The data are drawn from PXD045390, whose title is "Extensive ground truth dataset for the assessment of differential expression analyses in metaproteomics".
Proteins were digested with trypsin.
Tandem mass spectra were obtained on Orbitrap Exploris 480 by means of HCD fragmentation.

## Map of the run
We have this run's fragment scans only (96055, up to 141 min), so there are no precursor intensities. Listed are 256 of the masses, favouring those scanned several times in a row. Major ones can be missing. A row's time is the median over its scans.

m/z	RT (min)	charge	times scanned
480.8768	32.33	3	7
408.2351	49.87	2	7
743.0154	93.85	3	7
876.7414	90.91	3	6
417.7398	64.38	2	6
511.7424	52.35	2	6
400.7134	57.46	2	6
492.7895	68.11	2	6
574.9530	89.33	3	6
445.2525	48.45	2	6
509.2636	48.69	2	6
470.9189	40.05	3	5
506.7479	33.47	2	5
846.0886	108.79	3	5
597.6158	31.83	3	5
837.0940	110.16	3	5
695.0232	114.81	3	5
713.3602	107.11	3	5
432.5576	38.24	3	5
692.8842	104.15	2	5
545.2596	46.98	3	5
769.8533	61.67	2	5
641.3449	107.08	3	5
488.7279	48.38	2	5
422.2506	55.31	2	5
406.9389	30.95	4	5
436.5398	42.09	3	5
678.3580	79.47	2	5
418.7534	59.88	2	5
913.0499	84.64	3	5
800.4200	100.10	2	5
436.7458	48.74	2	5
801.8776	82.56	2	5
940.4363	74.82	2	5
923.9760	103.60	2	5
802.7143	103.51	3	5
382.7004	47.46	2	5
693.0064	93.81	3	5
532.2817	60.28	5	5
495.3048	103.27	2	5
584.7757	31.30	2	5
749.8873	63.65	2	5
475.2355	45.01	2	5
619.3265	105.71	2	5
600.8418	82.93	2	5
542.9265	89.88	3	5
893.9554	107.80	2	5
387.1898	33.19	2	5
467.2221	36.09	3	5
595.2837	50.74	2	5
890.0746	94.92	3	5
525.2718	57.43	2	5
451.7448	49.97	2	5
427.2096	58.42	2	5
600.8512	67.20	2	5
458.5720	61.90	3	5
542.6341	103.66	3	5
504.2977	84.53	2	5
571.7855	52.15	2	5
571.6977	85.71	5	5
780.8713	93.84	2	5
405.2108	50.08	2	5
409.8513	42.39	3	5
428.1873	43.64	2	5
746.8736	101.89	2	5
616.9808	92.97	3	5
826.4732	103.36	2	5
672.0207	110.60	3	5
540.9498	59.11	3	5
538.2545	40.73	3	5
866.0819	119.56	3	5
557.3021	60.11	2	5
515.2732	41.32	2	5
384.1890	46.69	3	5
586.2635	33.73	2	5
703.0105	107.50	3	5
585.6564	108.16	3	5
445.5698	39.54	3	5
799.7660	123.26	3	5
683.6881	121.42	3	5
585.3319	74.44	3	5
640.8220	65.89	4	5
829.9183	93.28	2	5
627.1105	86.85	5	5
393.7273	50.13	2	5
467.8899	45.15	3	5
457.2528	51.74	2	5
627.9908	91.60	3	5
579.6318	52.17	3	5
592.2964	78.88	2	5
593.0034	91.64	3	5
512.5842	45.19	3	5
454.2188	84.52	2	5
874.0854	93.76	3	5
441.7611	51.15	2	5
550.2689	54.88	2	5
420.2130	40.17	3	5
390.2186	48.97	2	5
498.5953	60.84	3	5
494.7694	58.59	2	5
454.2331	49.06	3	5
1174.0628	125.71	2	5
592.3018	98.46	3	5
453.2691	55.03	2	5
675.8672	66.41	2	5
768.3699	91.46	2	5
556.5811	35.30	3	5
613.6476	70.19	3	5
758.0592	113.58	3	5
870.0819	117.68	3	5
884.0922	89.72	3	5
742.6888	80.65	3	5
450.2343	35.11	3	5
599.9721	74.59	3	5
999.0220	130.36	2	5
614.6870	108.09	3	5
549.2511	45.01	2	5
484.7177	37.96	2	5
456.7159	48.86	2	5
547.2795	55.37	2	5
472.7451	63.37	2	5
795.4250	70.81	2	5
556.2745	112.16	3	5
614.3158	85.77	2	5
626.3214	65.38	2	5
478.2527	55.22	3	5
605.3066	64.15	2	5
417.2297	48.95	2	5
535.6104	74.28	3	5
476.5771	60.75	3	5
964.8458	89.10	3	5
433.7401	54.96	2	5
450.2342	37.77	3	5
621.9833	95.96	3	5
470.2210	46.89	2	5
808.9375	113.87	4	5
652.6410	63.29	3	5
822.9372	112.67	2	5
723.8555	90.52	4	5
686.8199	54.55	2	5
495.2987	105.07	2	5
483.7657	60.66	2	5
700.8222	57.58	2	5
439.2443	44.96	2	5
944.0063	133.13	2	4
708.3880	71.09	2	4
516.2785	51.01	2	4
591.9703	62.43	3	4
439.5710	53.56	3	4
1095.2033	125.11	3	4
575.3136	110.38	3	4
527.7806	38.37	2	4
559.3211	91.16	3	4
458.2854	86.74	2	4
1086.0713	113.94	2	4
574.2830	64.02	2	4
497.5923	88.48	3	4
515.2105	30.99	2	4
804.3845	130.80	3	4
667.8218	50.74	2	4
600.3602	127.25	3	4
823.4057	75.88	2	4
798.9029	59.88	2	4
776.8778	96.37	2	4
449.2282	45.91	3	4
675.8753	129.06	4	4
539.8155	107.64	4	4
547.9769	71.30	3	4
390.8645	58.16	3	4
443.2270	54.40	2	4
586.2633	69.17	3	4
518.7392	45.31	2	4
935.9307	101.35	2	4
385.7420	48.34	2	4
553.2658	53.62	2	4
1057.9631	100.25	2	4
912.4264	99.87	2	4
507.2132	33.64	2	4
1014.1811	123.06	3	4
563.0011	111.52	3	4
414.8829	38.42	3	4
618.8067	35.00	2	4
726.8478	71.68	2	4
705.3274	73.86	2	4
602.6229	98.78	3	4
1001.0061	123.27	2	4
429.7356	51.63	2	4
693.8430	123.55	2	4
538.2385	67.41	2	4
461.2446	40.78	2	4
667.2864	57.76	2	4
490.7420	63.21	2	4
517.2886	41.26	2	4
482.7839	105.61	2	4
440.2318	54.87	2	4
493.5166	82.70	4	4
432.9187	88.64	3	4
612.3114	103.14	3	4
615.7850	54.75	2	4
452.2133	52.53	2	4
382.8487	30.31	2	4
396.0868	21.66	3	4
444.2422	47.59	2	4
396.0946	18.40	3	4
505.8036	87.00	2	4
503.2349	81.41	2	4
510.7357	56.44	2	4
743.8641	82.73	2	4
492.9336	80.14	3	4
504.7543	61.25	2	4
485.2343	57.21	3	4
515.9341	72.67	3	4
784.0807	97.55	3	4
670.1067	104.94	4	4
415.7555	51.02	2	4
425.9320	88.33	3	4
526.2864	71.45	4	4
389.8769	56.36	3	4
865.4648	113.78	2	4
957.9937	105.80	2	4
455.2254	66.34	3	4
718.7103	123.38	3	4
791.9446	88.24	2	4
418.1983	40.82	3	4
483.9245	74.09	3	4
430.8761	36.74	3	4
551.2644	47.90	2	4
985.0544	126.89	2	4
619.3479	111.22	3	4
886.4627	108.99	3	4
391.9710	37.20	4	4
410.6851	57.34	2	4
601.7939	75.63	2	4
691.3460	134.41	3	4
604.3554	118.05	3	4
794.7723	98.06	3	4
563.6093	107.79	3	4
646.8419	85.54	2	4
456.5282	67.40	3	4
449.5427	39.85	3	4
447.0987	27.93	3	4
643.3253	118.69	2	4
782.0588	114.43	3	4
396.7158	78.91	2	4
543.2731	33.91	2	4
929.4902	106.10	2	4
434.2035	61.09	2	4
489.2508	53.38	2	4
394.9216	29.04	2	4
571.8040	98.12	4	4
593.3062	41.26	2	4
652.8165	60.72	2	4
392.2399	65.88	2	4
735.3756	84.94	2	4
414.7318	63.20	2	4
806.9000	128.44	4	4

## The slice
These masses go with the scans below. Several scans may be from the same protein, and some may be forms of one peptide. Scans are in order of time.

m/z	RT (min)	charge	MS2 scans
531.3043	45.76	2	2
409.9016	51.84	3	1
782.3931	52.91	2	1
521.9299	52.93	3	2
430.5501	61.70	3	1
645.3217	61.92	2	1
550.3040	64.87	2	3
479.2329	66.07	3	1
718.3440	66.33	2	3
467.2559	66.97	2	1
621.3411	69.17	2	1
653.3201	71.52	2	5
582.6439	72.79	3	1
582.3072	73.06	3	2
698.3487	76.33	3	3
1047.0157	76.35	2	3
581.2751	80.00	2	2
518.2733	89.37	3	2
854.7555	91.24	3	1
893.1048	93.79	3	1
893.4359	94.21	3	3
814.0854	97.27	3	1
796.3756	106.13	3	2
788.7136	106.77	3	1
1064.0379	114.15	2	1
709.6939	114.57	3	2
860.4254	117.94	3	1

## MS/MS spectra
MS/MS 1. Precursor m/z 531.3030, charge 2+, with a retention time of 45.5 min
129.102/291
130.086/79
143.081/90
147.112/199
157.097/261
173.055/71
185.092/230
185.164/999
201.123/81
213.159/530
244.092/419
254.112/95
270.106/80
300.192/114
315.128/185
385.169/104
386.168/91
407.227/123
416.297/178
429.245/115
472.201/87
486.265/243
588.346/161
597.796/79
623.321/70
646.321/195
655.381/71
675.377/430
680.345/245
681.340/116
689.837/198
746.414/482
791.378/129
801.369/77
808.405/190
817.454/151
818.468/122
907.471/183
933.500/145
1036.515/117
Assigned peaks:
m/z 147.112: y1
m/z 407.227: y3
m/z 818.468: y7
m/z 933.500: y8
m/z 655.381: b6
m/z 129.102: y1-H2O
m/z 130.086: y1-NH3
Likeliest peptide: KDGLIQPYK
Match confidence: 90%
Protein: Solute-binding component of ABC transporter (RL3350, Q1MDZ0, Rhizobium johnstonii)
Likely interfering peptide: VLSPSAEVQGHGPGQK, 3+, precursor 530.95. Ions: b2 213.159, b3 300.192, y4 429.245, y5 486.265, y6 623.321, y7 680.345, y8 808.405, y9 907.471, y10 1036.515

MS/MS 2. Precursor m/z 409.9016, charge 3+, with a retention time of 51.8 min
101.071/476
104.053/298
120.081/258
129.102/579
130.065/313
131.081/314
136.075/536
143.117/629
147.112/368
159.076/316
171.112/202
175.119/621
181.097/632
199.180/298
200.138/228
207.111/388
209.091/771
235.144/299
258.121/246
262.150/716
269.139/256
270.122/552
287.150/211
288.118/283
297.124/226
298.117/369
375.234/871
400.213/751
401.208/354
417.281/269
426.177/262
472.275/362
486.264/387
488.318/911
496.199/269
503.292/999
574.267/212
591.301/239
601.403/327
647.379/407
Assigned peaks:
m/z 147.112: y1
m/z 417.281: y4
m/z 488.318: y5
m/z 601.403: y6
m/z 129.102: y1-H2O
m/z 209.091: b2-H2O
m/z 496.199: b5-H2O
Likeliest peptide: EPSAELIAAAKK
Match confidence: 90%
Protein: Solute-binding component of ABC transporter (RL3350, Q1MDZ0, Rhizobium johnstonii)

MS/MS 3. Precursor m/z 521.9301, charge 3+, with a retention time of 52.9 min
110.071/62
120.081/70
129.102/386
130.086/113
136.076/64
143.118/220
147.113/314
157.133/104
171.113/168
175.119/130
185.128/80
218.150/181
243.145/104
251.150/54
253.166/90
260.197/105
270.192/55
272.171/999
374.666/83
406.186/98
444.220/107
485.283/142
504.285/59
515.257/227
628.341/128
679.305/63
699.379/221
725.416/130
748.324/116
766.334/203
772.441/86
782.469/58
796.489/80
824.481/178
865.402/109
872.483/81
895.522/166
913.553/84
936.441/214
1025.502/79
Assigned peaks:
m/z 175.119: y1
m/z 272.171: y2
m/z 444.220: y4
m/z 515.257: y5
m/z 628.341: y6
m/z 699.379: y7
m/z 679.305: b6
m/z 766.334: b7
m/z 865.402: b8
m/z 936.441: b9
m/z 748.324: b7-H2O
m/z 374.666: b7-H2O^2
m/z 143.118: internal VA-CO
m/z 157.133: internal AL-CO
m/z 171.113: internal VA
m/z 185.128: internal AL
m/z 136.076: immonium Y
Likeliest peptide: KSDYANSVALAGDPR
Match confidence: 99%
Protein: Solute-binding component of ABC transporter (RL3350, Q1MDZ0, Rhizobium johnstonii)

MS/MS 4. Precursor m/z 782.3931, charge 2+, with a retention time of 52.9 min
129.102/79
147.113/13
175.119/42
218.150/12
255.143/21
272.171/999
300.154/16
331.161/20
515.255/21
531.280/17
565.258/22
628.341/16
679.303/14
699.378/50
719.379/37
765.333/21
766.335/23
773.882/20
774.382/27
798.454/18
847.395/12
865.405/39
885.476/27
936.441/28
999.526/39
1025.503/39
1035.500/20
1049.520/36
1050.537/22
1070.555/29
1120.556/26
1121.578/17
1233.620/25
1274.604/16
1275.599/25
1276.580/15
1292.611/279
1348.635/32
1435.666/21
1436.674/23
Same neutral mass as scan 3, in a different charge state and at about the same time. Shared peaks include that scan's b7, b8, b9, y1, y2, y5, y6 and y7.
Assigned peaks:
m/z 175.119: y1
m/z 272.171: y2
m/z 515.255: y5
m/z 628.341: y6
m/z 699.378: y7
m/z 798.454: y8
m/z 885.476: y9
m/z 999.526: y10
m/z 1070.555: y11
m/z 1233.620: y12
m/z 1348.635: y13
m/z 1435.666: y14
m/z 331.161: b3
m/z 565.258: b5
m/z 679.303: b6
m/z 766.335: b7
m/z 865.405: b8
m/z 936.441: b9
m/z 1049.520: b10
m/z 1120.556: b11
m/z 1292.611: b13
m/z 255.143: y2-NH3
m/z 847.395: b8-H2O
m/z 1274.604: b13-H2O
m/z 773.882: precursor-NH3^2
m/z 774.382: precursor-NH3^2 M+1
m/z 1275.599: b13-H2O M+1
m/z 1436.674: y14 M+1
Likeliest peptide: KSDYANSVALAGDPR
Match confidence: 99%
Protein: Solute-binding component of ABC transporter (RL3350, Q1MDZ0, Rhizobium johnstonii)

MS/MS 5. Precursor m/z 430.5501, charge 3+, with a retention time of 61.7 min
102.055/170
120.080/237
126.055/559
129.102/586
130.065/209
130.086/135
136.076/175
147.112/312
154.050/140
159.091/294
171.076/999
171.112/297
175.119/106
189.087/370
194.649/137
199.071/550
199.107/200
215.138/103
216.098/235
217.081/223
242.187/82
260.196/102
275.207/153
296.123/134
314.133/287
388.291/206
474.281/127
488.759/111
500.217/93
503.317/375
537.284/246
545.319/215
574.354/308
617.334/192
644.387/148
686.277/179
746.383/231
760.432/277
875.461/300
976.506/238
Assigned peaks:
m/z 147.112: y1
m/z 275.207: y2
m/z 388.291: y3
m/z 194.649: y3^2
m/z 503.317: y4
m/z 574.354: y5
m/z 760.432: y6
m/z 875.461: y7
m/z 976.506: y8
m/z 488.759: y8^2
m/z 537.284: y9^2
m/z 217.081: b2
m/z 314.133: b3
m/z 129.102: y1-H2O
m/z 130.086: y1-NH3
m/z 199.071: b2-H2O
m/z 296.123: b3-H2O
m/z 102.055: a1
m/z 189.087: a2
m/z 171.112: internal PT-CO
m/z 199.107: internal PT
m/z 242.187: internal LK
m/z 686.277: internal PTDWAD
m/z 159.091: immonium W
Likeliest peptide: ESPTDWADLKK
Match confidence: 99%
Protein: Solute-binding component of ABC transporter (RL3350, Q1MDZ0, Rhizobium johnstonii)

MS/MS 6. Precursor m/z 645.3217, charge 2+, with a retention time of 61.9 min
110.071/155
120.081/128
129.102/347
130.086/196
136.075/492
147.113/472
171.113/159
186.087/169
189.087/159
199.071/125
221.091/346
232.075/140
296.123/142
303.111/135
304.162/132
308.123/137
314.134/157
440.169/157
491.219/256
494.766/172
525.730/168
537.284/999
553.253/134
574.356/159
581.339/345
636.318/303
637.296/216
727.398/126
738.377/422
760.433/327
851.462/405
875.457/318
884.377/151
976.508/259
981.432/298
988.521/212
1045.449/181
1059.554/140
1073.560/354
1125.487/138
The same neutral mass as scan 5, in a different charge state and at about the same time. The peaks in common include that scan's b3, y1, y5, y6, y7, y8 and y9^2.
Assigned peaks:
m/z 147.113: y1
m/z 574.356: y5
m/z 760.433: y6
m/z 875.457: y7
m/z 976.508: y8
m/z 1073.560: y9
m/z 537.284: y9^2
m/z 314.134: b3
m/z 129.102: y1-H2O
m/z 130.086: y1-NH3
m/z 199.071: b2-H2O
m/z 296.123: b3-H2O
m/z 189.087: a2
m/z 636.318: precursor-H2O^2
Likeliest peptide: ESPTDWADLKK
Match confidence: 99%
Protein: Solute-binding component of ABC transporter (RL3350, Q1MDZ0, Rhizobium johnstonii)
Likely interfering peptide: YGSPTNDMFEK, 2+, precursor 644.78. Ions: b2 221.091, b3 308.123, y7 884.377, y8 981.432, y10 1125.487

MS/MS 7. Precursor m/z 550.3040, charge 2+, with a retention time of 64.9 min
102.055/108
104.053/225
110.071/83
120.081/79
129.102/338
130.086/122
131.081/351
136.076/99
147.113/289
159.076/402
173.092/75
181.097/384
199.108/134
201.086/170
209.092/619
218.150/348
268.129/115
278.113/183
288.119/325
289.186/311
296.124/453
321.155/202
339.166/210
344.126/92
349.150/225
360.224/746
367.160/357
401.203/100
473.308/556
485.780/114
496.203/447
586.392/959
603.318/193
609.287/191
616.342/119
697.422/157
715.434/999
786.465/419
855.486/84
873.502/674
Against scan 2, this peptide measures about 128.09 Da lighter. The peaks in common include scan 2's y1. Shifted by that mass: scan 2's y4 to 289.186 (y3 here), y5 to 360.224 (y4 here), y6 to 473.308 (y5 here).
Assigned peaks:
m/z 147.113: y1
m/z 218.150: y2
m/z 289.186: y3
m/z 360.224: y4
m/z 473.308: y5
m/z 586.392: y6
m/z 715.434: y7
m/z 786.465: y8
m/z 873.502: y9
m/z 485.780: y10^2
m/z 129.102: y1-H2O
m/z 130.086: y1-NH3
m/z 697.422: y7-H2O
m/z 855.486: y9-H2O
m/z 209.092: b2-H2O
m/z 296.124: b3-H2O
m/z 367.160: b4-H2O
m/z 496.203: b5-H2O
m/z 609.287: b6-H2O
m/z 102.055: a1
m/z 199.108: a2
m/z 131.081: internal SA-CO
m/z 159.076: internal SA
m/z 173.092: internal AE-CO
m/z 201.086: internal AE
m/z 288.119: internal SAE
m/z 401.203: internal SAEL
Likeliest peptide: EPSAELIAAAK
Match confidence: 99%
Protein: Solute-binding component of ABC transporter (RL3350, Q1MDZ0, Rhizobium johnstonii)

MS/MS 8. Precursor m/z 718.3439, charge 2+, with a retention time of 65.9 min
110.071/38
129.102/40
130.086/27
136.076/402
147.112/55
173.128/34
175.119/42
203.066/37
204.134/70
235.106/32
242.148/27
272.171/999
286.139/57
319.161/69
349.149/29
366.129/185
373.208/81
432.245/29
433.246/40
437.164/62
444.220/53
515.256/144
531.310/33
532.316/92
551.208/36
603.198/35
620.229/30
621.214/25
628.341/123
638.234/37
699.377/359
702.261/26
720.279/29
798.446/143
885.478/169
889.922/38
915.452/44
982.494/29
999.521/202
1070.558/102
Relative to scan 3, this peptide measures about 128.10 Da lighter. Shared peaks include that scan's y1, y2, y4, y5, y6 and y7. Moved by the same mass: that scan's b6 to 551.208 (b5 here), b7 to 638.234 (b6 here).
Assigned peaks:
m/z 175.119: y1
m/z 272.171: y2
m/z 444.220: y4
m/z 515.256: y5
m/z 628.341: y6
m/z 699.377: y7
m/z 798.446: y8
m/z 885.478: y9
m/z 999.521: y10
m/z 1070.558: y11
m/z 203.066: b2
m/z 366.129: b3
m/z 437.164: b4
m/z 551.208: b5
m/z 638.234: b6
m/z 982.494: y10-NH3
m/z 620.229: b6-H2O
m/z 621.214: b6-NH3
m/z 720.279: b7-NH3
m/z 235.106: internal YA
m/z 242.148: internal LAG
m/z 349.149: internal YAN
m/z 136.076: immonium Y
Likeliest peptide: SDYANSVALAGDPR
Match confidence: 99%
Protein: Solute-binding component of ABC transporter (RL3350, Q1MDZ0, Rhizobium johnstonii)

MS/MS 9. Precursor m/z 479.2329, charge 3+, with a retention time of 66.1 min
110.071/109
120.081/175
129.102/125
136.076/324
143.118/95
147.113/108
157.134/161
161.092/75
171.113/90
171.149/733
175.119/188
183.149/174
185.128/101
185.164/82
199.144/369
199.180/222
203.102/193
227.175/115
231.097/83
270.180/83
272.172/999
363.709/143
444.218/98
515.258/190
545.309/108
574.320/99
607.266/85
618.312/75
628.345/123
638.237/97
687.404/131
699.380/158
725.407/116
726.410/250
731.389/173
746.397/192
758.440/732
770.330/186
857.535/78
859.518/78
Same neutral mass as scan 8, at another charge and at about the same time. The peaks in common include that scan's b6, y1, y2, y4, y5, y6 and y7.
Assigned peaks:
m/z 175.119: y1
m/z 272.172: y2
m/z 444.218: y4
m/z 515.258: y5
m/z 628.345: y6
m/z 699.380: y7
m/z 638.237: b6
m/z 136.076: immonium Y
Likeliest peptide: SDYANSVALAGDPR
Match confidence: 99%
Protein: Solute-binding component of ABC transporter (RL3350, Q1MDZ0, Rhizobium johnstonii)
Likely interfering peptide: VVALDVAAAK, 2+, precursor 478.79. Ions: y1 147.113, b2 199.144, b3 270.180, y6 574.320, y7 687.404, y8 758.440

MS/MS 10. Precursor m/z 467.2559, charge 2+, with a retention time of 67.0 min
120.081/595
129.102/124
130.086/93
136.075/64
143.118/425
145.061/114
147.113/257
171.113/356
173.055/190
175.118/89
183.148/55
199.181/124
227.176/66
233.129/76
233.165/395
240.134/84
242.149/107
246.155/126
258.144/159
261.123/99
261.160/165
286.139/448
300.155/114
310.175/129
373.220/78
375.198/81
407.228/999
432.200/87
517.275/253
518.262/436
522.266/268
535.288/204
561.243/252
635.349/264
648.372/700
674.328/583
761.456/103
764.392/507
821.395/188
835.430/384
Assigned peaks:
m/z 147.113: y1
m/z 310.175: y2
m/z 407.228: y3
m/z 535.288: y4
m/z 648.372: y5
m/z 761.456: y6
m/z 173.055: b2
m/z 286.139: b3
m/z 129.102: y1-H2O
m/z 130.086: y1-NH3
m/z 517.275: y4-H2O
m/z 518.262: y4-NH3
m/z 145.061: a2
m/z 258.144: a3
m/z 136.075: immonium Y
Likeliest peptide: DGLIQPYK
Match confidence: 99%
Protein: Solute-binding component of ABC transporter (RL3350, Q1MDZ0, Rhizobium johnstonii)
Likely interfering peptide: VAELFEAR, 2+, precursor 467.75. Ions: b2 171.113, y1 175.118, y2 246.155, b3 300.155, y3 375.198, y4 522.266, y5 635.349, y6 764.392, y7 835.430

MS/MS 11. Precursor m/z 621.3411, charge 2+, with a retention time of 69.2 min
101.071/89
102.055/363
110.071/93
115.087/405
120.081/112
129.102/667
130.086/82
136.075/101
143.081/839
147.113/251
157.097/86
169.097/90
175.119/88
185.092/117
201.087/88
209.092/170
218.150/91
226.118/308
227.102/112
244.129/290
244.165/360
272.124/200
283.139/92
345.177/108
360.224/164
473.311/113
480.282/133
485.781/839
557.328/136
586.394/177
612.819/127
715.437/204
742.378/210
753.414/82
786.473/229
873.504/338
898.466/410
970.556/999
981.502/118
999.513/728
Against scan 7, the neutral mass is about 142.07 Da heavier. Recurring here: that scan's y2, y4, y5, y6, y7, y8, y9 and y10^2.
Assigned peaks:
m/z 147.113: y1
m/z 218.150: y2
m/z 360.224: y4
m/z 473.311: y5
m/z 586.394: y6
m/z 715.437: y7
m/z 786.473: y8
m/z 873.504: y9
m/z 970.556: y10
m/z 485.781: y10^2
m/z 143.081: b2
m/z 272.124: b3
m/z 129.102: y1-H2O
m/z 130.086: y1-NH3
m/z 115.087: a2
m/z 244.129: a3
m/z 157.097: internal PS-CO
m/z 185.092: internal PS
m/z 201.087: internal AE
m/z 209.092: internal EP-H2O
m/z 227.102: internal EP
m/z 102.055: immonium E
Likeliest peptide: AAEPSAELIAAAK
Match confidence: 99%
Protein: Solute-binding component of ABC transporter (RL3350, Q1MDZ0, Rhizobium johnstonii)

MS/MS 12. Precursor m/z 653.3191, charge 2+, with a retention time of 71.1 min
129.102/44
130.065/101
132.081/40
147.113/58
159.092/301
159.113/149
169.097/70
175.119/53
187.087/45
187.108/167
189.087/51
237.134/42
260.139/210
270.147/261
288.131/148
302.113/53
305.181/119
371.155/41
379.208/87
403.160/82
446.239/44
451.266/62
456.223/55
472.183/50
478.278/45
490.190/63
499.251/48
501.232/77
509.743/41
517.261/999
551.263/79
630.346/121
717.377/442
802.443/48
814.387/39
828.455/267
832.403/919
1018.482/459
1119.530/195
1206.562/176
Assigned peaks:
m/z 147.113: y1
m/z 305.181: y3
m/z 517.261: y5
m/z 630.346: y6
m/z 717.377: y7
m/z 832.403: y8
m/z 1018.482: y9
m/z 509.743: y9^2
m/z 1119.530: y10
m/z 1206.562: y11
m/z 187.108: b2
m/z 129.102: y1-H2O
m/z 499.251: y5-H2O
m/z 814.387: y8-H2O
m/z 501.232: y9-NH3^2
m/z 551.263: y10-H2O^2
m/z 169.097: b2-H2O
m/z 270.147: b3-H2O
m/z 456.223: b4-H2O
m/z 159.113: a2
m/z 189.087: internal ST
m/z 260.139: internal TW-CO
m/z 288.131: internal TW
m/z 302.113: internal WD
m/z 371.155: internal PDSA
m/z 403.160: internal TWD
m/z 490.190: internal STWD
m/z 159.092: immonium W
Likeliest peptide: VSTWDSIPDSAK
Match confidence: 99%
Protein: Solute-binding component of ABC transporter (RL3350, Q1MDZ0, Rhizobium johnstonii)

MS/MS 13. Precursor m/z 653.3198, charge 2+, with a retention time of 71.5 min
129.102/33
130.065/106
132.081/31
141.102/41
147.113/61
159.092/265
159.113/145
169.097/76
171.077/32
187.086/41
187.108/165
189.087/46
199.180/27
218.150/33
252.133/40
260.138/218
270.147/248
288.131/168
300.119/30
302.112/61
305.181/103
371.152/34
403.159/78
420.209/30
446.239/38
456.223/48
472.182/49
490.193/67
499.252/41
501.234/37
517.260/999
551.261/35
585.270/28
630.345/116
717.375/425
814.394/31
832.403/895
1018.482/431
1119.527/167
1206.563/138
Same precursor as scan 12 and at about the same time. Shared peaks include scan 12's y3, y5, y6, y7, y8, y9, y10 and y11.
Assigned peaks:
m/z 147.113: y1
m/z 218.150: y2
m/z 305.181: y3
m/z 420.209: y4
m/z 517.260: y5
m/z 630.345: y6
m/z 717.375: y7
m/z 832.403: y8
m/z 1018.482: y9
m/z 1119.527: y10
m/z 1206.563: y11
m/z 187.108: b2
m/z 129.102: y1-H2O
m/z 499.252: y5-H2O
m/z 814.394: y8-H2O
m/z 501.234: y9-NH3^2
m/z 551.261: y10-H2O^2
m/z 169.097: b2-H2O
m/z 270.147: b3-H2O
m/z 456.223: b4-H2O
m/z 159.113: a2
m/z 171.077: internal ST-H2O
m/z 189.087: internal ST
m/z 260.138: internal TW-CO
m/z 288.131: internal TW
m/z 300.119: internal PDS
m/z 302.112: internal WD
m/z 371.152: internal PDSA
m/z 403.159: internal TWD
m/z 490.193: internal STWD
m/z 159.092: immonium W
Likeliest peptide: VSTWDSIPDSAK
Match confidence: 99%
Protein: Solute-binding component of ABC transporter (RL3350, Q1MDZ0, Rhizobium johnstonii)

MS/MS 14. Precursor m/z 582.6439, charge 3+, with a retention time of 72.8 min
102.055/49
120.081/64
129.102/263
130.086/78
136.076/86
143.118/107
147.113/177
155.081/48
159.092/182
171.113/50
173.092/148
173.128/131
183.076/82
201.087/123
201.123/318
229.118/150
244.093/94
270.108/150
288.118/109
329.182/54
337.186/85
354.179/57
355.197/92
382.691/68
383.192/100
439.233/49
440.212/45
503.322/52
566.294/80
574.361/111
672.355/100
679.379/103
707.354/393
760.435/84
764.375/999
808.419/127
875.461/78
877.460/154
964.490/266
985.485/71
Assigned peaks:
m/z 147.113: y1
m/z 503.322: y4
m/z 574.361: y5
m/z 760.435: y6
m/z 875.461: y7
m/z 229.118: b2
m/z 672.355: b6
m/z 985.485: b9
m/z 129.102: y1-H2O
m/z 130.086: y1-NH3
m/z 201.123: a2
m/z 102.055: immonium E
m/z 159.092: immonium W
Likeliest peptide: DLVKESPTDWADLKK at M+1
Match confidence: 99%
Protein: Solute-binding component of ABC transporter (RL3350, Q1MDZ0, Rhizobium johnstonii)

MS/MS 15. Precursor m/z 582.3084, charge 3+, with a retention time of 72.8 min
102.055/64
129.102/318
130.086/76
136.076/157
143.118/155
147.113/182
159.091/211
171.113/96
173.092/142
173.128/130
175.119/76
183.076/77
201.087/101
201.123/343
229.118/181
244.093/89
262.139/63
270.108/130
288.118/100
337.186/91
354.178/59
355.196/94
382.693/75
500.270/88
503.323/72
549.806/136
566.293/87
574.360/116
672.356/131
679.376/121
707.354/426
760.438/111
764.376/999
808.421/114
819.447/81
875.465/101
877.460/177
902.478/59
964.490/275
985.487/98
Against scan 6, this peptide measures about 455.27 Da heavier. The peaks in common include scan 6's y1, y5, y6 and y7.
Assigned peaks:
m/z 147.113: y1
m/z 503.323: y4
m/z 574.360: y5
m/z 760.438: y6
m/z 875.465: y7
m/z 229.118: b2
m/z 672.356: b6
m/z 985.487: b9
m/z 129.102: y1-H2O
m/z 130.086: y1-NH3
m/z 201.123: a2
m/z 102.055: immonium E
m/z 159.091: immonium W
Likeliest peptide: DLVKESPTDWADLKK
Match confidence: 99%
Protein: Solute-binding component of ABC transporter (RL3350, Q1MDZ0, Rhizobium johnstonii)
Likely interfering peptide: EASLGPC[+57.0215]FGVK, 2+, precursor 582.79. Ions: b2 201.087, b3 288.118, y6 707.354, y7 764.376, y8 877.460, y9 964.490

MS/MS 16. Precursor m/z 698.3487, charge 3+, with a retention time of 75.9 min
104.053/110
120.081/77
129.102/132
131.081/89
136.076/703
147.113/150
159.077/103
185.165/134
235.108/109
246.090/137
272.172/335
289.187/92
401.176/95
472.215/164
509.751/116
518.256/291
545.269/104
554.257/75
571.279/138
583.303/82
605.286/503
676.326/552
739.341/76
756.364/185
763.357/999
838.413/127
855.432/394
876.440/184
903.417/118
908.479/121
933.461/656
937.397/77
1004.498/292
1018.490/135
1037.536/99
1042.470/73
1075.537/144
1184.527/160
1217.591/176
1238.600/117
Assigned peaks:
m/z 147.113: y1
m/z 289.187: y3
m/z 518.256: y6
m/z 605.286: y7
m/z 676.326: y8
m/z 763.357: y9
m/z 876.440: y10
m/z 933.461: y11
m/z 1004.498: y12
m/z 1075.537: y13
m/z 1238.600: y14
m/z 159.077: b2
m/z 401.176: b4
m/z 472.215: b5
m/z 571.279: b6
m/z 756.364: b8
m/z 855.432: b9
m/z 1018.490: b10
m/z 1217.591: b13
m/z 129.102: y1-H2O
m/z 554.257: b6-NH3
m/z 739.341: b8-NH3
m/z 838.413: b9-NH3
m/z 131.081: a2
m/z 235.108: internal YA
m/z 136.076: immonium Y
Likeliest peptide: SANQAVQGVYAAGLSASGGDAAK
Match confidence: 99%
Protein: Solute-binding component of ABC transporter (RL3350, Q1MDZ0, Rhizobium johnstonii)

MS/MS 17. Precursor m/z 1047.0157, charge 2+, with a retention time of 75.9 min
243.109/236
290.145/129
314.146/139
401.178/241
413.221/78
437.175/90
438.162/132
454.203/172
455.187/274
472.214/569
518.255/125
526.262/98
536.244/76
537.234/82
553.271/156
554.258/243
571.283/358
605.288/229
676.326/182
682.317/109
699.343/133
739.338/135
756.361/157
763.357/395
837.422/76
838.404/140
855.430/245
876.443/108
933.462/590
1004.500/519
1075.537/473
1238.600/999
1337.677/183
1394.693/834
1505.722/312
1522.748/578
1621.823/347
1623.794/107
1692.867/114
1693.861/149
The same neutral mass as scan 16, in a different charge state and at about the same time. The peaks in common include scan 16's y7, y8, y9, y10, y11, y12, y13 and y14.
Assigned peaks:
m/z 518.255: y6
m/z 605.288: y7
m/z 676.326: y8
m/z 763.357: y9
m/z 876.443: y10
m/z 933.462: y11
m/z 1004.500: y12
m/z 1075.537: y13
m/z 1238.600: y14
m/z 1337.677: y15
m/z 1394.693: y16
m/z 1522.748: y17
m/z 1621.823: y18
m/z 1692.867: y19
m/z 401.178: b4
m/z 472.214: b5
m/z 571.283: b6
m/z 699.343: b7
m/z 756.361: b8
m/z 855.430: b9
m/z 1505.722: y17-NH3
m/z 454.203: b5-H2O
m/z 455.187: b5-NH3
m/z 553.271: b6-H2O
m/z 554.258: b6-NH3
m/z 682.317: b7-NH3
m/z 739.338: b8-NH3
m/z 837.422: b9-H2O
m/z 838.404: b9-NH3
m/z 243.109: internal NQ
m/z 314.146: internal ANQ
m/z 1693.861: y19 M+1
Likeliest peptide: SANQAVQGVYAAGLSASGGDAAK
Match confidence: 99%
Protein: Solute-binding component of ABC transporter (RL3350, Q1MDZ0, Rhizobium johnstonii)

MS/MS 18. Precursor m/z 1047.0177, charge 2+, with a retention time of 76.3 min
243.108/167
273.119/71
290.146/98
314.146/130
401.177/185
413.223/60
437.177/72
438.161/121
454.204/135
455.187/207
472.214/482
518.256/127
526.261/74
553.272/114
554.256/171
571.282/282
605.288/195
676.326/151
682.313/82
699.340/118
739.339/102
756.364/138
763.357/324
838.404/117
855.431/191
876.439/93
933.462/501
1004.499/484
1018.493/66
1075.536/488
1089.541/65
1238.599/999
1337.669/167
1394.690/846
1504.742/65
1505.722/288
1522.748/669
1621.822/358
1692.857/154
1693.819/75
The same neutral mass as scan 16, in a different charge state and at about the same time. The peaks in common include scan 16's y7, y8, y9, y10, y11, y12, y13 and y14.
Assigned peaks:
m/z 518.256: y6
m/z 605.288: y7
m/z 676.326: y8
m/z 763.357: y9
m/z 876.439: y10
m/z 933.462: y11
m/z 1004.499: y12
m/z 1075.536: y13
m/z 1238.599: y14
m/z 1337.669: y15
m/z 1394.690: y16
m/z 1522.748: y17
m/z 1621.822: y18
m/z 1692.857: y19
m/z 273.119: b3
m/z 401.177: b4
m/z 472.214: b5
m/z 571.282: b6
m/z 699.340: b7
m/z 756.364: b8
m/z 855.431: b9
m/z 1018.493: b10
m/z 1089.541: b11
m/z 1504.742: y17-H2O
m/z 1505.722: y17-NH3
m/z 454.204: b5-H2O
m/z 455.187: b5-NH3
m/z 553.272: b6-H2O
m/z 554.256: b6-NH3
m/z 682.313: b7-NH3
m/z 739.339: b8-NH3
m/z 838.404: b9-NH3
m/z 243.108: internal NQ
m/z 314.146: internal ANQ
Likeliest peptide: SANQAVQGVYAAGLSASGGDAAK
Match confidence: 99%
Protein: Solute-binding component of ABC transporter (RL3350, Q1MDZ0, Rhizobium johnstonii)

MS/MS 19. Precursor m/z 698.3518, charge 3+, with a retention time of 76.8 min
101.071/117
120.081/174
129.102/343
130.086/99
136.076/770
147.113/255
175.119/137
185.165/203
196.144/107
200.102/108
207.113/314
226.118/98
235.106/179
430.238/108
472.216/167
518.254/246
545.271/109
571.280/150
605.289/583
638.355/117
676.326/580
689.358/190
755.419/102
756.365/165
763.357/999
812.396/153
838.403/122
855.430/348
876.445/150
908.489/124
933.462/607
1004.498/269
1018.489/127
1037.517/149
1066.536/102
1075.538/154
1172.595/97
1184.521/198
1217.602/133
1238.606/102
The same precursor as scan 16. Shared peaks include scan 16's y7, y8, y9, y10, y11, y12, y13 and y14.
Assigned peaks:
m/z 147.113: y1
m/z 518.254: y6
m/z 605.289: y7
m/z 676.326: y8
m/z 763.357: y9
m/z 876.445: y10
m/z 933.462: y11
m/z 1004.498: y12
m/z 1075.538: y13
m/z 1238.606: y14
m/z 472.216: b5
m/z 571.280: b6
m/z 756.365: b8
m/z 855.430: b9
m/z 1018.489: b10
m/z 1217.602: b13
m/z 129.102: y1-H2O
m/z 130.086: y1-NH3
m/z 838.403: b9-NH3
m/z 200.102: internal QA
m/z 207.113: internal YA-CO
m/z 235.106: internal YA
m/z 101.071: immonium Q
m/z 136.076: immonium Y
Likeliest peptide: SANQAVQGVYAAGLSASGGDAAK
Match confidence: 90%
Protein: Solute-binding component of ABC transporter (RL3350, Q1MDZ0, Rhizobium johnstonii)

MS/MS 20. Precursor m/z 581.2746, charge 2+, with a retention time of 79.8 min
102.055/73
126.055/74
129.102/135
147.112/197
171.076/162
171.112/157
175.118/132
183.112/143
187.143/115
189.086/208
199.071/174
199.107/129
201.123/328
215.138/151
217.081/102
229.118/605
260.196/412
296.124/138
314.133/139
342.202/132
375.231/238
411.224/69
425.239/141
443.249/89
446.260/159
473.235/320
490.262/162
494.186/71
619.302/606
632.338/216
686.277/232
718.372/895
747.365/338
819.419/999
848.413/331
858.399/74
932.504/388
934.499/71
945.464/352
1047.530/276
Against scan 5, the neutral mass is about 128.09 Da lighter. The peaks in common include scan 5's b2, b3 and y1. Shifted by that mass: scan 5's y3 to 260.196 (y2 here), y5 to 446.260 (y4 here), y6 to 632.338 (y5 here), y7 to 747.365 (y6 here), y8 to 848.413 (y7 here).
Assigned peaks:
m/z 147.112: y1
m/z 260.196: y2
m/z 446.260: y4
m/z 632.338: y5
m/z 747.365: y6
m/z 848.413: y7
m/z 945.464: y8
m/z 473.235: y8^2
m/z 217.081: b2
m/z 314.133: b3
m/z 129.102: y1-H2O
m/z 199.071: b2-H2O
m/z 296.124: b3-H2O
m/z 102.055: a1
m/z 189.086: a2
m/z 686.277: internal PTDWAD
Likeliest peptide: ESPTDWADLK
Match confidence: 99%
Protein: Solute-binding component of ABC transporter (RL3350, Q1MDZ0, Rhizobium johnstonii)
Likely interfering peptide: LDLTVEDTVR, 2+, precursor 580.81. Ions: y1 175.118, b2 229.118, b3 342.202, b4 443.249, y4 490.262, y5 619.302, y6 718.372, y7 819.419, y8 932.504, y9 1047.530

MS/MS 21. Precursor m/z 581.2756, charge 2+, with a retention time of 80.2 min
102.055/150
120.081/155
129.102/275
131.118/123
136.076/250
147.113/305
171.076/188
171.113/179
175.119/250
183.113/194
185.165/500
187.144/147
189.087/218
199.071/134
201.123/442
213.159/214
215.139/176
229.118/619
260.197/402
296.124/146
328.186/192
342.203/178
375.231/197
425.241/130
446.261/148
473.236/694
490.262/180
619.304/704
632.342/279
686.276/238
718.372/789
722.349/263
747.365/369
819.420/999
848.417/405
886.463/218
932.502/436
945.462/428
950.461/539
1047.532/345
The same precursor as scan 20 and at about the same time. The peaks in common include that scan's y1, y2, y4, y5, y6, y7, y8 and y8^2.
Assigned peaks:
m/z 147.113: y1
m/z 260.197: y2
m/z 446.261: y4
m/z 632.342: y5
m/z 747.365: y6
m/z 848.417: y7
m/z 945.462: y8
m/z 473.236: y8^2
m/z 129.102: y1-H2O
m/z 199.071: b2-H2O
m/z 296.124: b3-H2O
m/z 102.055: a1
m/z 189.087: a2
m/z 686.276: internal PTDWAD
Likeliest peptide: ESPTDWADLK
Match confidence: 99%
Protein: Solute-binding component of ABC transporter (RL3350, Q1MDZ0, Rhizobium johnstonii)
Likely interfering peptide: LDLTVEDTVR, 2+, precursor 580.81. Ions: y1 175.119, b2 229.118, b3 342.203, y4 490.262, y5 619.304, y6 718.372, y7 819.420, y8 932.502, y9 1047.532

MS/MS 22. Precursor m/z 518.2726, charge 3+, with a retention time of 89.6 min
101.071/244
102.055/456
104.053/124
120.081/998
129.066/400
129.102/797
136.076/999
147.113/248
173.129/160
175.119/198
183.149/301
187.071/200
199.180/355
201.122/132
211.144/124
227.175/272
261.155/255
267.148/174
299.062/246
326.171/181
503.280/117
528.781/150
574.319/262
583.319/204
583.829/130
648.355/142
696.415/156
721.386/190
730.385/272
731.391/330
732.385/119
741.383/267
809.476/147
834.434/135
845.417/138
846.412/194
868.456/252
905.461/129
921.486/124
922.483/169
Assigned peaks:
m/z 147.113: y1
m/z 261.155: y2
m/z 503.280: y4
m/z 574.319: y5
m/z 721.386: y6
m/z 868.456: y7
m/z 583.829: y10^2
m/z 648.355: y11^2
m/z 741.383: y13^2
m/z 129.066: b2
m/z 129.102: y1-H2O
m/z 732.385: y13-H2O^2
m/z 101.071: a2
m/z 102.055: immonium E
m/z 120.081: immonium F
Likeliest peptide: AGEEGLKFFAELNK
Match confidence: 99%
Protein: Solute-binding component of ABC transporter (RL3350, Q1MDZ0, Rhizobium johnstonii)

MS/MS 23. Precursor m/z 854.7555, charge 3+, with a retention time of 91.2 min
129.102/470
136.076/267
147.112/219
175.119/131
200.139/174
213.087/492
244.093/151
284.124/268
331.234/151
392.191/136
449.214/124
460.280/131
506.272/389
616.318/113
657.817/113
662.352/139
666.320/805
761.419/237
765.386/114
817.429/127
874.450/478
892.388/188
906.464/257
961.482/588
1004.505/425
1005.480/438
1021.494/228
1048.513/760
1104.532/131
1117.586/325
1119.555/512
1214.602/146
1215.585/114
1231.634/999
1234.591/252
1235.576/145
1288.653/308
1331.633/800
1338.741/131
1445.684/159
Assigned peaks:
m/z 147.112: y1
m/z 331.234: y3
m/z 460.280: y4
m/z 817.429: y7
m/z 874.450: y8
m/z 961.482: y9
m/z 1048.513: y10
m/z 1119.555: y11
m/z 1234.591: y12
m/z 1331.633: y13
m/z 666.320: y13^2
m/z 1445.684: y14
m/z 200.139: b2
m/z 662.352: b6
m/z 761.419: b7
m/z 1004.505: b9
m/z 1117.586: b10
m/z 1231.634: b11
m/z 616.318: b11^2
m/z 129.102: y1-H2O
m/z 1214.602: b11-NH3
m/z 213.087: internal PD
m/z 244.093: internal NE
m/z 284.124: internal PDA
m/z 136.076: immonium Y
Likeliest peptide: AKYGLEVNELNPDASSGDEIEAIK
Match confidence: 50%
Also possible: AKYGIEVNELNPDASSGDEIEAIK [50%]
Protein: Solute-binding component of ABC transporter (RL3350, Q1MDZ0, Rhizobium johnstonii)

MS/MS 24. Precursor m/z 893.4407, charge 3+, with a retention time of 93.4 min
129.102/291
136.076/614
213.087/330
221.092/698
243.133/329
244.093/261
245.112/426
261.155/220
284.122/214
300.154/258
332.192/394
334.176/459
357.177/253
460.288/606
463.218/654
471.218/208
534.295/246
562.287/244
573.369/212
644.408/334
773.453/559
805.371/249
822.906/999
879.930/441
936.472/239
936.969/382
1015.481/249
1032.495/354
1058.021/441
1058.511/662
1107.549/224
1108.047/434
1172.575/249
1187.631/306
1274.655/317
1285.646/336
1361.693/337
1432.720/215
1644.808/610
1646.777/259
Assigned peaks:
m/z 261.155: y2
m/z 332.192: y3
m/z 460.288: y4
m/z 573.369: y5
m/z 644.408: y6
m/z 773.453: y7
m/z 1187.631: y11
m/z 1274.655: y12
m/z 1361.693: y13
m/z 1432.720: y14
m/z 1644.808: y16
m/z 822.906: y16^2
m/z 879.930: y17^2
m/z 936.472: y18^2
m/z 1058.021: y20^2
m/z 1107.549: y21^2
m/z 221.092: b2
m/z 334.176: b3
m/z 463.218: b4
m/z 562.287: b5
m/z 805.371: b7
m/z 1032.495: b9
m/z 129.102: y1-H2O
m/z 1015.481: b9-NH3
m/z 534.295: a5
m/z 213.087: internal PD
m/z 243.133: internal LE
m/z 244.093: internal NE
m/z 284.122: internal PDA
m/z 300.154: internal GLE
m/z 357.177: internal NEL
m/z 471.218: internal NELN
m/z 136.076: immonium Y
m/z 936.969: y18^2 M+1
m/z 1108.047: y21^2 M+1
Likeliest peptide: YGLEVNELNPDASSGDEIEAIKANK at M+2
Match confidence: 50%
Also possible: YGIEVNELNPDASSGDEIEAIKANK at M+2 [50%]
Protein: Solute-binding component of ABC transporter (RL3350, Q1MDZ0, Rhizobium johnstonii)

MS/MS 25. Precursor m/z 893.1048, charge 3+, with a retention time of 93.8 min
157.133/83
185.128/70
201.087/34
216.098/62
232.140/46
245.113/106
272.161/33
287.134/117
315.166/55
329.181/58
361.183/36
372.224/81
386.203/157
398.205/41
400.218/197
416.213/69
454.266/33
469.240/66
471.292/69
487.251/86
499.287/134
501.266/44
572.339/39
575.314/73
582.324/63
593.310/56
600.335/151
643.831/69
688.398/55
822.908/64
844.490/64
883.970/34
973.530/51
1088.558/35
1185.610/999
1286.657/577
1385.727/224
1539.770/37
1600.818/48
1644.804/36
Assigned peaks:
m/z 1644.804: y16
m/z 822.908: y16^2
m/z 315.166: y3-NH3
m/z 499.287: y9-H2O^2
Likeliest peptide: YGLEVNELNPDASSGDEIEAIKANK at M+1
Match confidence: 25%
Also possible: YGIEVNELNPDASSGDEIEAIKANK at M+1 [20%]; anything else [55%]
Protein: Solute-binding component of ABC transporter (RL3350, Q1MDZ0, Rhizobium johnstonii), if the peptide is right

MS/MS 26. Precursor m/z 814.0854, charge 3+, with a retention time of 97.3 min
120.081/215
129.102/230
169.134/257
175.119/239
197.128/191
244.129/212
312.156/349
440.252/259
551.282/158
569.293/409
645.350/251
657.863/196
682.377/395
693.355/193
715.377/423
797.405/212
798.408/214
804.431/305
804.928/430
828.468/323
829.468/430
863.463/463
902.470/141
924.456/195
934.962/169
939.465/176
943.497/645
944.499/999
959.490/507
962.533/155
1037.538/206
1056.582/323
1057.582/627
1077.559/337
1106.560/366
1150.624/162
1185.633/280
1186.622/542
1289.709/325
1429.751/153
Assigned peaks:
m/z 693.355: y7
m/z 863.463: y9
m/z 962.533: y10
m/z 1077.559: y11
m/z 1289.709: y13
m/z 939.465: b10
m/z 129.102: y1-H2O
m/z 120.081: immonium F
Likeliest peptide: ANKGNTGPQAPDVIDVGLSFGPSAK
Match confidence: 90%
Protein: Solute-binding component of ABC transporter (RL3350, Q1MDZ0, Rhizobium johnstonii)

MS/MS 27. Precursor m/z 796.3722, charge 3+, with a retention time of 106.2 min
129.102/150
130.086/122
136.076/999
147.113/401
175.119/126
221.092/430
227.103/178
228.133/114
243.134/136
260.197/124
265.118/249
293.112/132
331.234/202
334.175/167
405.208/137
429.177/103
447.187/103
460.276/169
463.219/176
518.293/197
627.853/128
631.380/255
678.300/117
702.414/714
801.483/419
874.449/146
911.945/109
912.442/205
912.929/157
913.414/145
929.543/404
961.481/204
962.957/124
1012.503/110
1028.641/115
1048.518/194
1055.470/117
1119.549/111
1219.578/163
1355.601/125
Assigned peaks:
m/z 147.113: y1
m/z 260.197: y2
m/z 331.234: y3
m/z 460.276: y4
m/z 702.414: y6
m/z 874.449: y8
m/z 961.481: y9
m/z 1048.518: y10
m/z 1119.549: y11
m/z 1355.601: y13
m/z 678.300: y13^2
m/z 913.414: y17^2
m/z 221.092: b2
m/z 334.175: b3
m/z 463.219: b4
m/z 129.102: y1-H2O
m/z 130.086: y1-NH3
m/z 228.133: internal LN
m/z 243.134: internal LE
m/z 136.076: immonium Y
Likeliest peptide: YGLEVNELNPDASSGDEIEAIK with an aluminium ion in place of three protons (+23.958 Da); the site is not settled
Match confidence: 45%
Also possible: YGIEVNELNPDASSGDEIEAIK + an aluminium ion in place of three protons (+23.958 Da) (site open) [45%]
Protein: Solute-binding component of ABC transporter (RL3350, Q1MDZ0, Rhizobium johnstonii)

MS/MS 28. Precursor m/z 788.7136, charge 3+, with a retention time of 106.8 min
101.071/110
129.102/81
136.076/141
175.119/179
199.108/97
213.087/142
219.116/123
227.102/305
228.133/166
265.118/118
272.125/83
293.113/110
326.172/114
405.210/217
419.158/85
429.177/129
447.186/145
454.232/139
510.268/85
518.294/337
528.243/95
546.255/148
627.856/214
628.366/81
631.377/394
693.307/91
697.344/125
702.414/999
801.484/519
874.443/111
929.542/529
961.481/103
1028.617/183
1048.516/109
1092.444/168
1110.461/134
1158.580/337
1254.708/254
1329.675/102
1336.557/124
Assigned peaks:
m/z 702.414: y6
m/z 874.443: y8
m/z 961.481: y9
m/z 1048.516: y10
m/z 129.102: y1-H2O
m/z 136.076: immonium Y
Likeliest peptide: YGLEVNELNPDASSGDEIEAIK at M+1
Match confidence: 30%
Also possible: YGIEVNELNPDASSGDEIEAIK at M+1 [30%]; anything else [40%]
Protein: Solute-binding component of ABC transporter (RL3350, Q1MDZ0, Rhizobium johnstonii), if the peptide is right

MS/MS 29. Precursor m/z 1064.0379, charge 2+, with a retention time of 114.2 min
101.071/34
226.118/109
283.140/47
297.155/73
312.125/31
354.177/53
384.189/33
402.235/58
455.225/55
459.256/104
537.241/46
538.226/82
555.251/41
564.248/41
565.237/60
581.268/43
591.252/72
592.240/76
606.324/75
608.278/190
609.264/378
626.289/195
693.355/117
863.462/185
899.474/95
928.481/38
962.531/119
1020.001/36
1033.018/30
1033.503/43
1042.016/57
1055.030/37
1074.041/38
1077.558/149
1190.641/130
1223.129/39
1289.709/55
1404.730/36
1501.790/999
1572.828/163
Relative to scan 26, this peptide measures about 313.17 Da lighter. Shared peaks include that scan's y7, y9, y10, y11 and y13. Shifted by that mass: scan 26's b10 to 626.289 (b7 here).
Assigned peaks:
m/z 402.235: y4
m/z 459.256: y5
m/z 606.324: y6
m/z 693.355: y7
m/z 863.462: y9
m/z 962.531: y10
m/z 1077.558: y11
m/z 1190.641: y12
m/z 1289.709: y13
m/z 1404.730: y14
m/z 1501.790: y15
m/z 1572.828: y16
m/z 899.474: y18^2
m/z 555.251: b6
m/z 626.289: b7
m/z 537.241: b6-H2O
m/z 538.226: b6-NH3
m/z 608.278: b7-H2O
m/z 609.264: b7-NH3
m/z 1033.503: b11-NH3
m/z 1055.030: precursor-H2O^2
m/z 226.118: internal PQ
m/z 283.140: internal GPQ
m/z 297.155: internal PQA
m/z 354.177: internal GPQA
m/z 384.189: internal TGPQ
m/z 101.071: immonium Q
Likeliest peptide: GNTGPQAPDVIDVGLSFGPSAK
Match confidence: 99%
Protein: Solute-binding component of ABC transporter (RL3350, Q1MDZ0, Rhizobium johnstonii)

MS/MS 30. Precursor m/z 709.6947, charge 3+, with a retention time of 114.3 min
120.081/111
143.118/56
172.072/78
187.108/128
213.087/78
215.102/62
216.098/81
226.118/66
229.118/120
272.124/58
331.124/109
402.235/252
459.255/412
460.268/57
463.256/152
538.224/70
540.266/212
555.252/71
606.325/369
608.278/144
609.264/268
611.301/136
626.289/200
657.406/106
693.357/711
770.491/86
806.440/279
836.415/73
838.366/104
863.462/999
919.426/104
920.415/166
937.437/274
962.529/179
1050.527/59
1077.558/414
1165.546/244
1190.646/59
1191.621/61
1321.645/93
Same neutral mass as scan 29, at another charge and at about the same time. The peaks in common include scan 29's y4, y5, y6, y7, y9, y10, y11 and y12.
Assigned peaks:
m/z 402.235: y4
m/z 459.255: y5
m/z 606.325: y6
m/z 693.357: y7
m/z 806.440: y8
m/z 863.462: y9
m/z 962.529: y10
m/z 1077.558: y11
m/z 1190.646: y12
m/z 172.072: b2
m/z 555.252: b6
m/z 626.289: b7
m/z 838.366: b9
m/z 937.437: b10
m/z 1050.527: b11
m/z 1165.546: b12
m/z 1321.645: b14
m/z 538.224: b6-NH3
m/z 608.278: b7-H2O
m/z 609.264: b7-NH3
m/z 919.426: b10-H2O
m/z 920.415: b10-NH3
m/z 187.108: internal DV-CO
m/z 213.087: internal PD
m/z 215.102: internal DV
m/z 216.098: internal NT
m/z 226.118: internal PQ
m/z 229.118: internal ID
m/z 272.124: internal DVG
m/z 540.266: internal PDVID
m/z 120.081: immonium F
Likeliest peptide: GNTGPQAPDVIDVGLSFGPSAK
Match confidence: 99%
Protein: Solute-binding component of ABC transporter (RL3350, Q1MDZ0, Rhizobium johnstonii)

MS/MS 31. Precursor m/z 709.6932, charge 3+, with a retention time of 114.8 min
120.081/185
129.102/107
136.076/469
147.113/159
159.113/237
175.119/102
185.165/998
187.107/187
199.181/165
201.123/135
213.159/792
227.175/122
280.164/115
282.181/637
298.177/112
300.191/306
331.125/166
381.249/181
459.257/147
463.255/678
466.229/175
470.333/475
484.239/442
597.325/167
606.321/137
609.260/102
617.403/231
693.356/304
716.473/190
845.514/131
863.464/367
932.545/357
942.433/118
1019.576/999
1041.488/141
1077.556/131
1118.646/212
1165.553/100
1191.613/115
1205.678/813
Same neutral mass as scan 29, in a different charge state. The peaks in common include scan 29's y5, y6, y7, y9 and y11.
Assigned peaks:
m/z 147.113: y1
m/z 459.257: y5
m/z 606.321: y6
m/z 693.356: y7
m/z 863.464: y9
m/z 1077.556: y11
m/z 1165.553: b12
m/z 129.102: y1-H2O
m/z 201.123: y2-NH3
m/z 609.260: b7-NH3
m/z 120.081: immonium F
Likeliest peptide: GNTGPQAPDVIDVGLSFGPSAK
Match confidence: 90%
Protein: Solute-binding component of ABC transporter (RL3350, Q1MDZ0, Rhizobium johnstonii)
Likely interfering peptide: VLSVSSEVFPLIK, 2+, precursor 709.42. Ions: b2 213.159, b3 300.191, y4 470.333, y5 617.403, y6 716.473, y7 845.514, y8 932.545, y9 1019.576, y10 1118.646, y11 1205.678

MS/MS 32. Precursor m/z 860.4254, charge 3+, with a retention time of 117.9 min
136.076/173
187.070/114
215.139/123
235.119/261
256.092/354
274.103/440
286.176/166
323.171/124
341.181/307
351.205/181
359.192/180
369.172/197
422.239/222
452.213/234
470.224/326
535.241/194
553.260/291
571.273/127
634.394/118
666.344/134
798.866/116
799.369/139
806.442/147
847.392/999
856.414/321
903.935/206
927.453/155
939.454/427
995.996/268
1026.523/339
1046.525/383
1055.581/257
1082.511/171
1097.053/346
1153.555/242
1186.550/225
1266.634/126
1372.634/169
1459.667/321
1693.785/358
Assigned peaks:
m/z 351.205: y3
m/z 422.239: y4
m/z 634.394: y6
m/z 806.442: y8
m/z 1026.523: y10
m/z 1186.550: y11
m/z 1372.634: y12
m/z 1459.667: y13
m/z 798.866: y14^2
m/z 1693.785: y15
m/z 847.392: y15^2
m/z 903.935: y16^2
m/z 939.454: y17^2
m/z 995.996: y18^2
m/z 1046.525: y19^2
m/z 1097.053: y20^2
m/z 187.070: b2
m/z 274.103: b3
m/z 256.092: b3-H2O
m/z 369.172: b4-H2O
m/z 470.224: b5-H2O
m/z 571.273: b6-H2O
m/z 215.139: internal LT
m/z 235.119: internal PH
m/z 286.176: internal TIA
m/z 359.192: internal GSLT
m/z 136.076: immonium Y
m/z 799.369: y14^2 M+1
Likeliest peptide: EGSLTTIALPHSWC[+57.0215]GYGDVIAGFK
Match confidence: 99%
Protein: Solute-binding component of ABC transporter (RL3350, Q1MDZ0, Rhizobium johnstonii)

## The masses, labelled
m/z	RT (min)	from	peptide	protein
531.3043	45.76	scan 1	KDGLIQPYK	Solute-binding component of ABC transporter (Q1MDZ0)
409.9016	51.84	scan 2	EPSAELIAAAKK	Solute-binding component of ABC transporter (Q1MDZ0)
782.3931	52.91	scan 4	KSDYANSVALAGDPR	Solute-binding component of ABC transporter (Q1MDZ0)
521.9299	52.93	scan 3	KSDYANSVALAGDPR	Solute-binding component of ABC transporter (Q1MDZ0)
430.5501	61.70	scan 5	ESPTDWADLKK	Solute-binding component of ABC transporter (Q1MDZ0)
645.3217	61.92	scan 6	ESPTDWADLKK	Solute-binding component of ABC transporter (Q1MDZ0)
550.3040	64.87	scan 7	EPSAELIAAAK	Solute-binding component of ABC transporter (Q1MDZ0)
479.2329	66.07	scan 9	SDYANSVALAGDPR	Solute-binding component of ABC transporter (Q1MDZ0)
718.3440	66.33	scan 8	SDYANSVALAGDPR	Solute-binding component of ABC transporter (Q1MDZ0)
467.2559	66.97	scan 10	DGLIQPYK	Solute-binding component of ABC transporter (Q1MDZ0)
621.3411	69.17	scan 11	AAEPSAELIAAAK	Solute-binding component of ABC transporter (Q1MDZ0)
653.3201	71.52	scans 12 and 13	VSTWDSIPDSAK	Solute-binding component of ABC transporter (Q1MDZ0)
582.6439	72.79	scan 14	DLVKESPTDWADLKK at M+1	Solute-binding component of ABC transporter (Q1MDZ0)
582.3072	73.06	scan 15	DLVKESPTDWADLKK	Solute-binding component of ABC transporter (Q1MDZ0)
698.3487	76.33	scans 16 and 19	SANQAVQGVYAAGLSASGGDAAK	Solute-binding component of ABC transporter (Q1MDZ0)
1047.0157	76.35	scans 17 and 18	SANQAVQGVYAAGLSASGGDAAK	Solute-binding component of ABC transporter (Q1MDZ0)
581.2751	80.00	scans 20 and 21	ESPTDWADLK	Solute-binding component of ABC transporter (Q1MDZ0)
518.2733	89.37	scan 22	AGEEGLKFFAELNK	Solute-binding component of ABC transporter (Q1MDZ0)
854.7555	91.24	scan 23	AKYGLEVNELNPDASSGDEIEAIK (I or L uncertain)	Solute-binding component of ABC transporter (Q1MDZ0)
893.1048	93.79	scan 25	YGLEVNELNPDASSGDEIEAIKANK at M+1 (only a guess)	Solute-binding component of ABC transporter (Q1MDZ0), if the peptide is right
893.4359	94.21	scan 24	YGLEVNELNPDASSGDEIEAIKANK at M+2 (I or L uncertain)	Solute-binding component of ABC transporter (Q1MDZ0)
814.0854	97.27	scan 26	ANKGNTGPQAPDVIDVGLSFGPSAK	Solute-binding component of ABC transporter (Q1MDZ0)
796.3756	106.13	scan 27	YGLEVNELNPDASSGDEIEAIK and an aluminium ion in place of three protons (+23.958 Da), position not fixed by the fragments (I or L uncertain)	Solute-binding component of ABC transporter (Q1MDZ0)
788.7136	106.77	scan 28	YGLEVNELNPDASSGDEIEAIK at M+1 (only a guess)	Solute-binding component of ABC transporter (Q1MDZ0), if the peptide is right
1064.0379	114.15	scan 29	GNTGPQAPDVIDVGLSFGPSAK	Solute-binding component of ABC transporter (Q1MDZ0)
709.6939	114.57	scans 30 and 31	GNTGPQAPDVIDVGLSFGPSAK	Solute-binding component of ABC transporter (Q1MDZ0)
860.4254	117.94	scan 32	EGSLTTIALPHSWC[+57.0215]GYGDVIAGFK	Solute-binding component of ABC transporter (Q1MDZ0)

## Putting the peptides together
- Scans 1, 2, 3, 4, 5, 6, 7, 8, 9, 10, 11, 12, 13, 14, 15, 16, 17, 18, 19, 20, 21, 22, 23, 24, 26, 27, 29, 30, 31 and 32: 19 peptides of Solute-binding component of ABC transporter (RL3350, Q1MDZ0, Rhizobium johnstonii). These scans cover residues 24-131 and 152-217 of its 367 residues. Scans 25 and 28 may belong here too.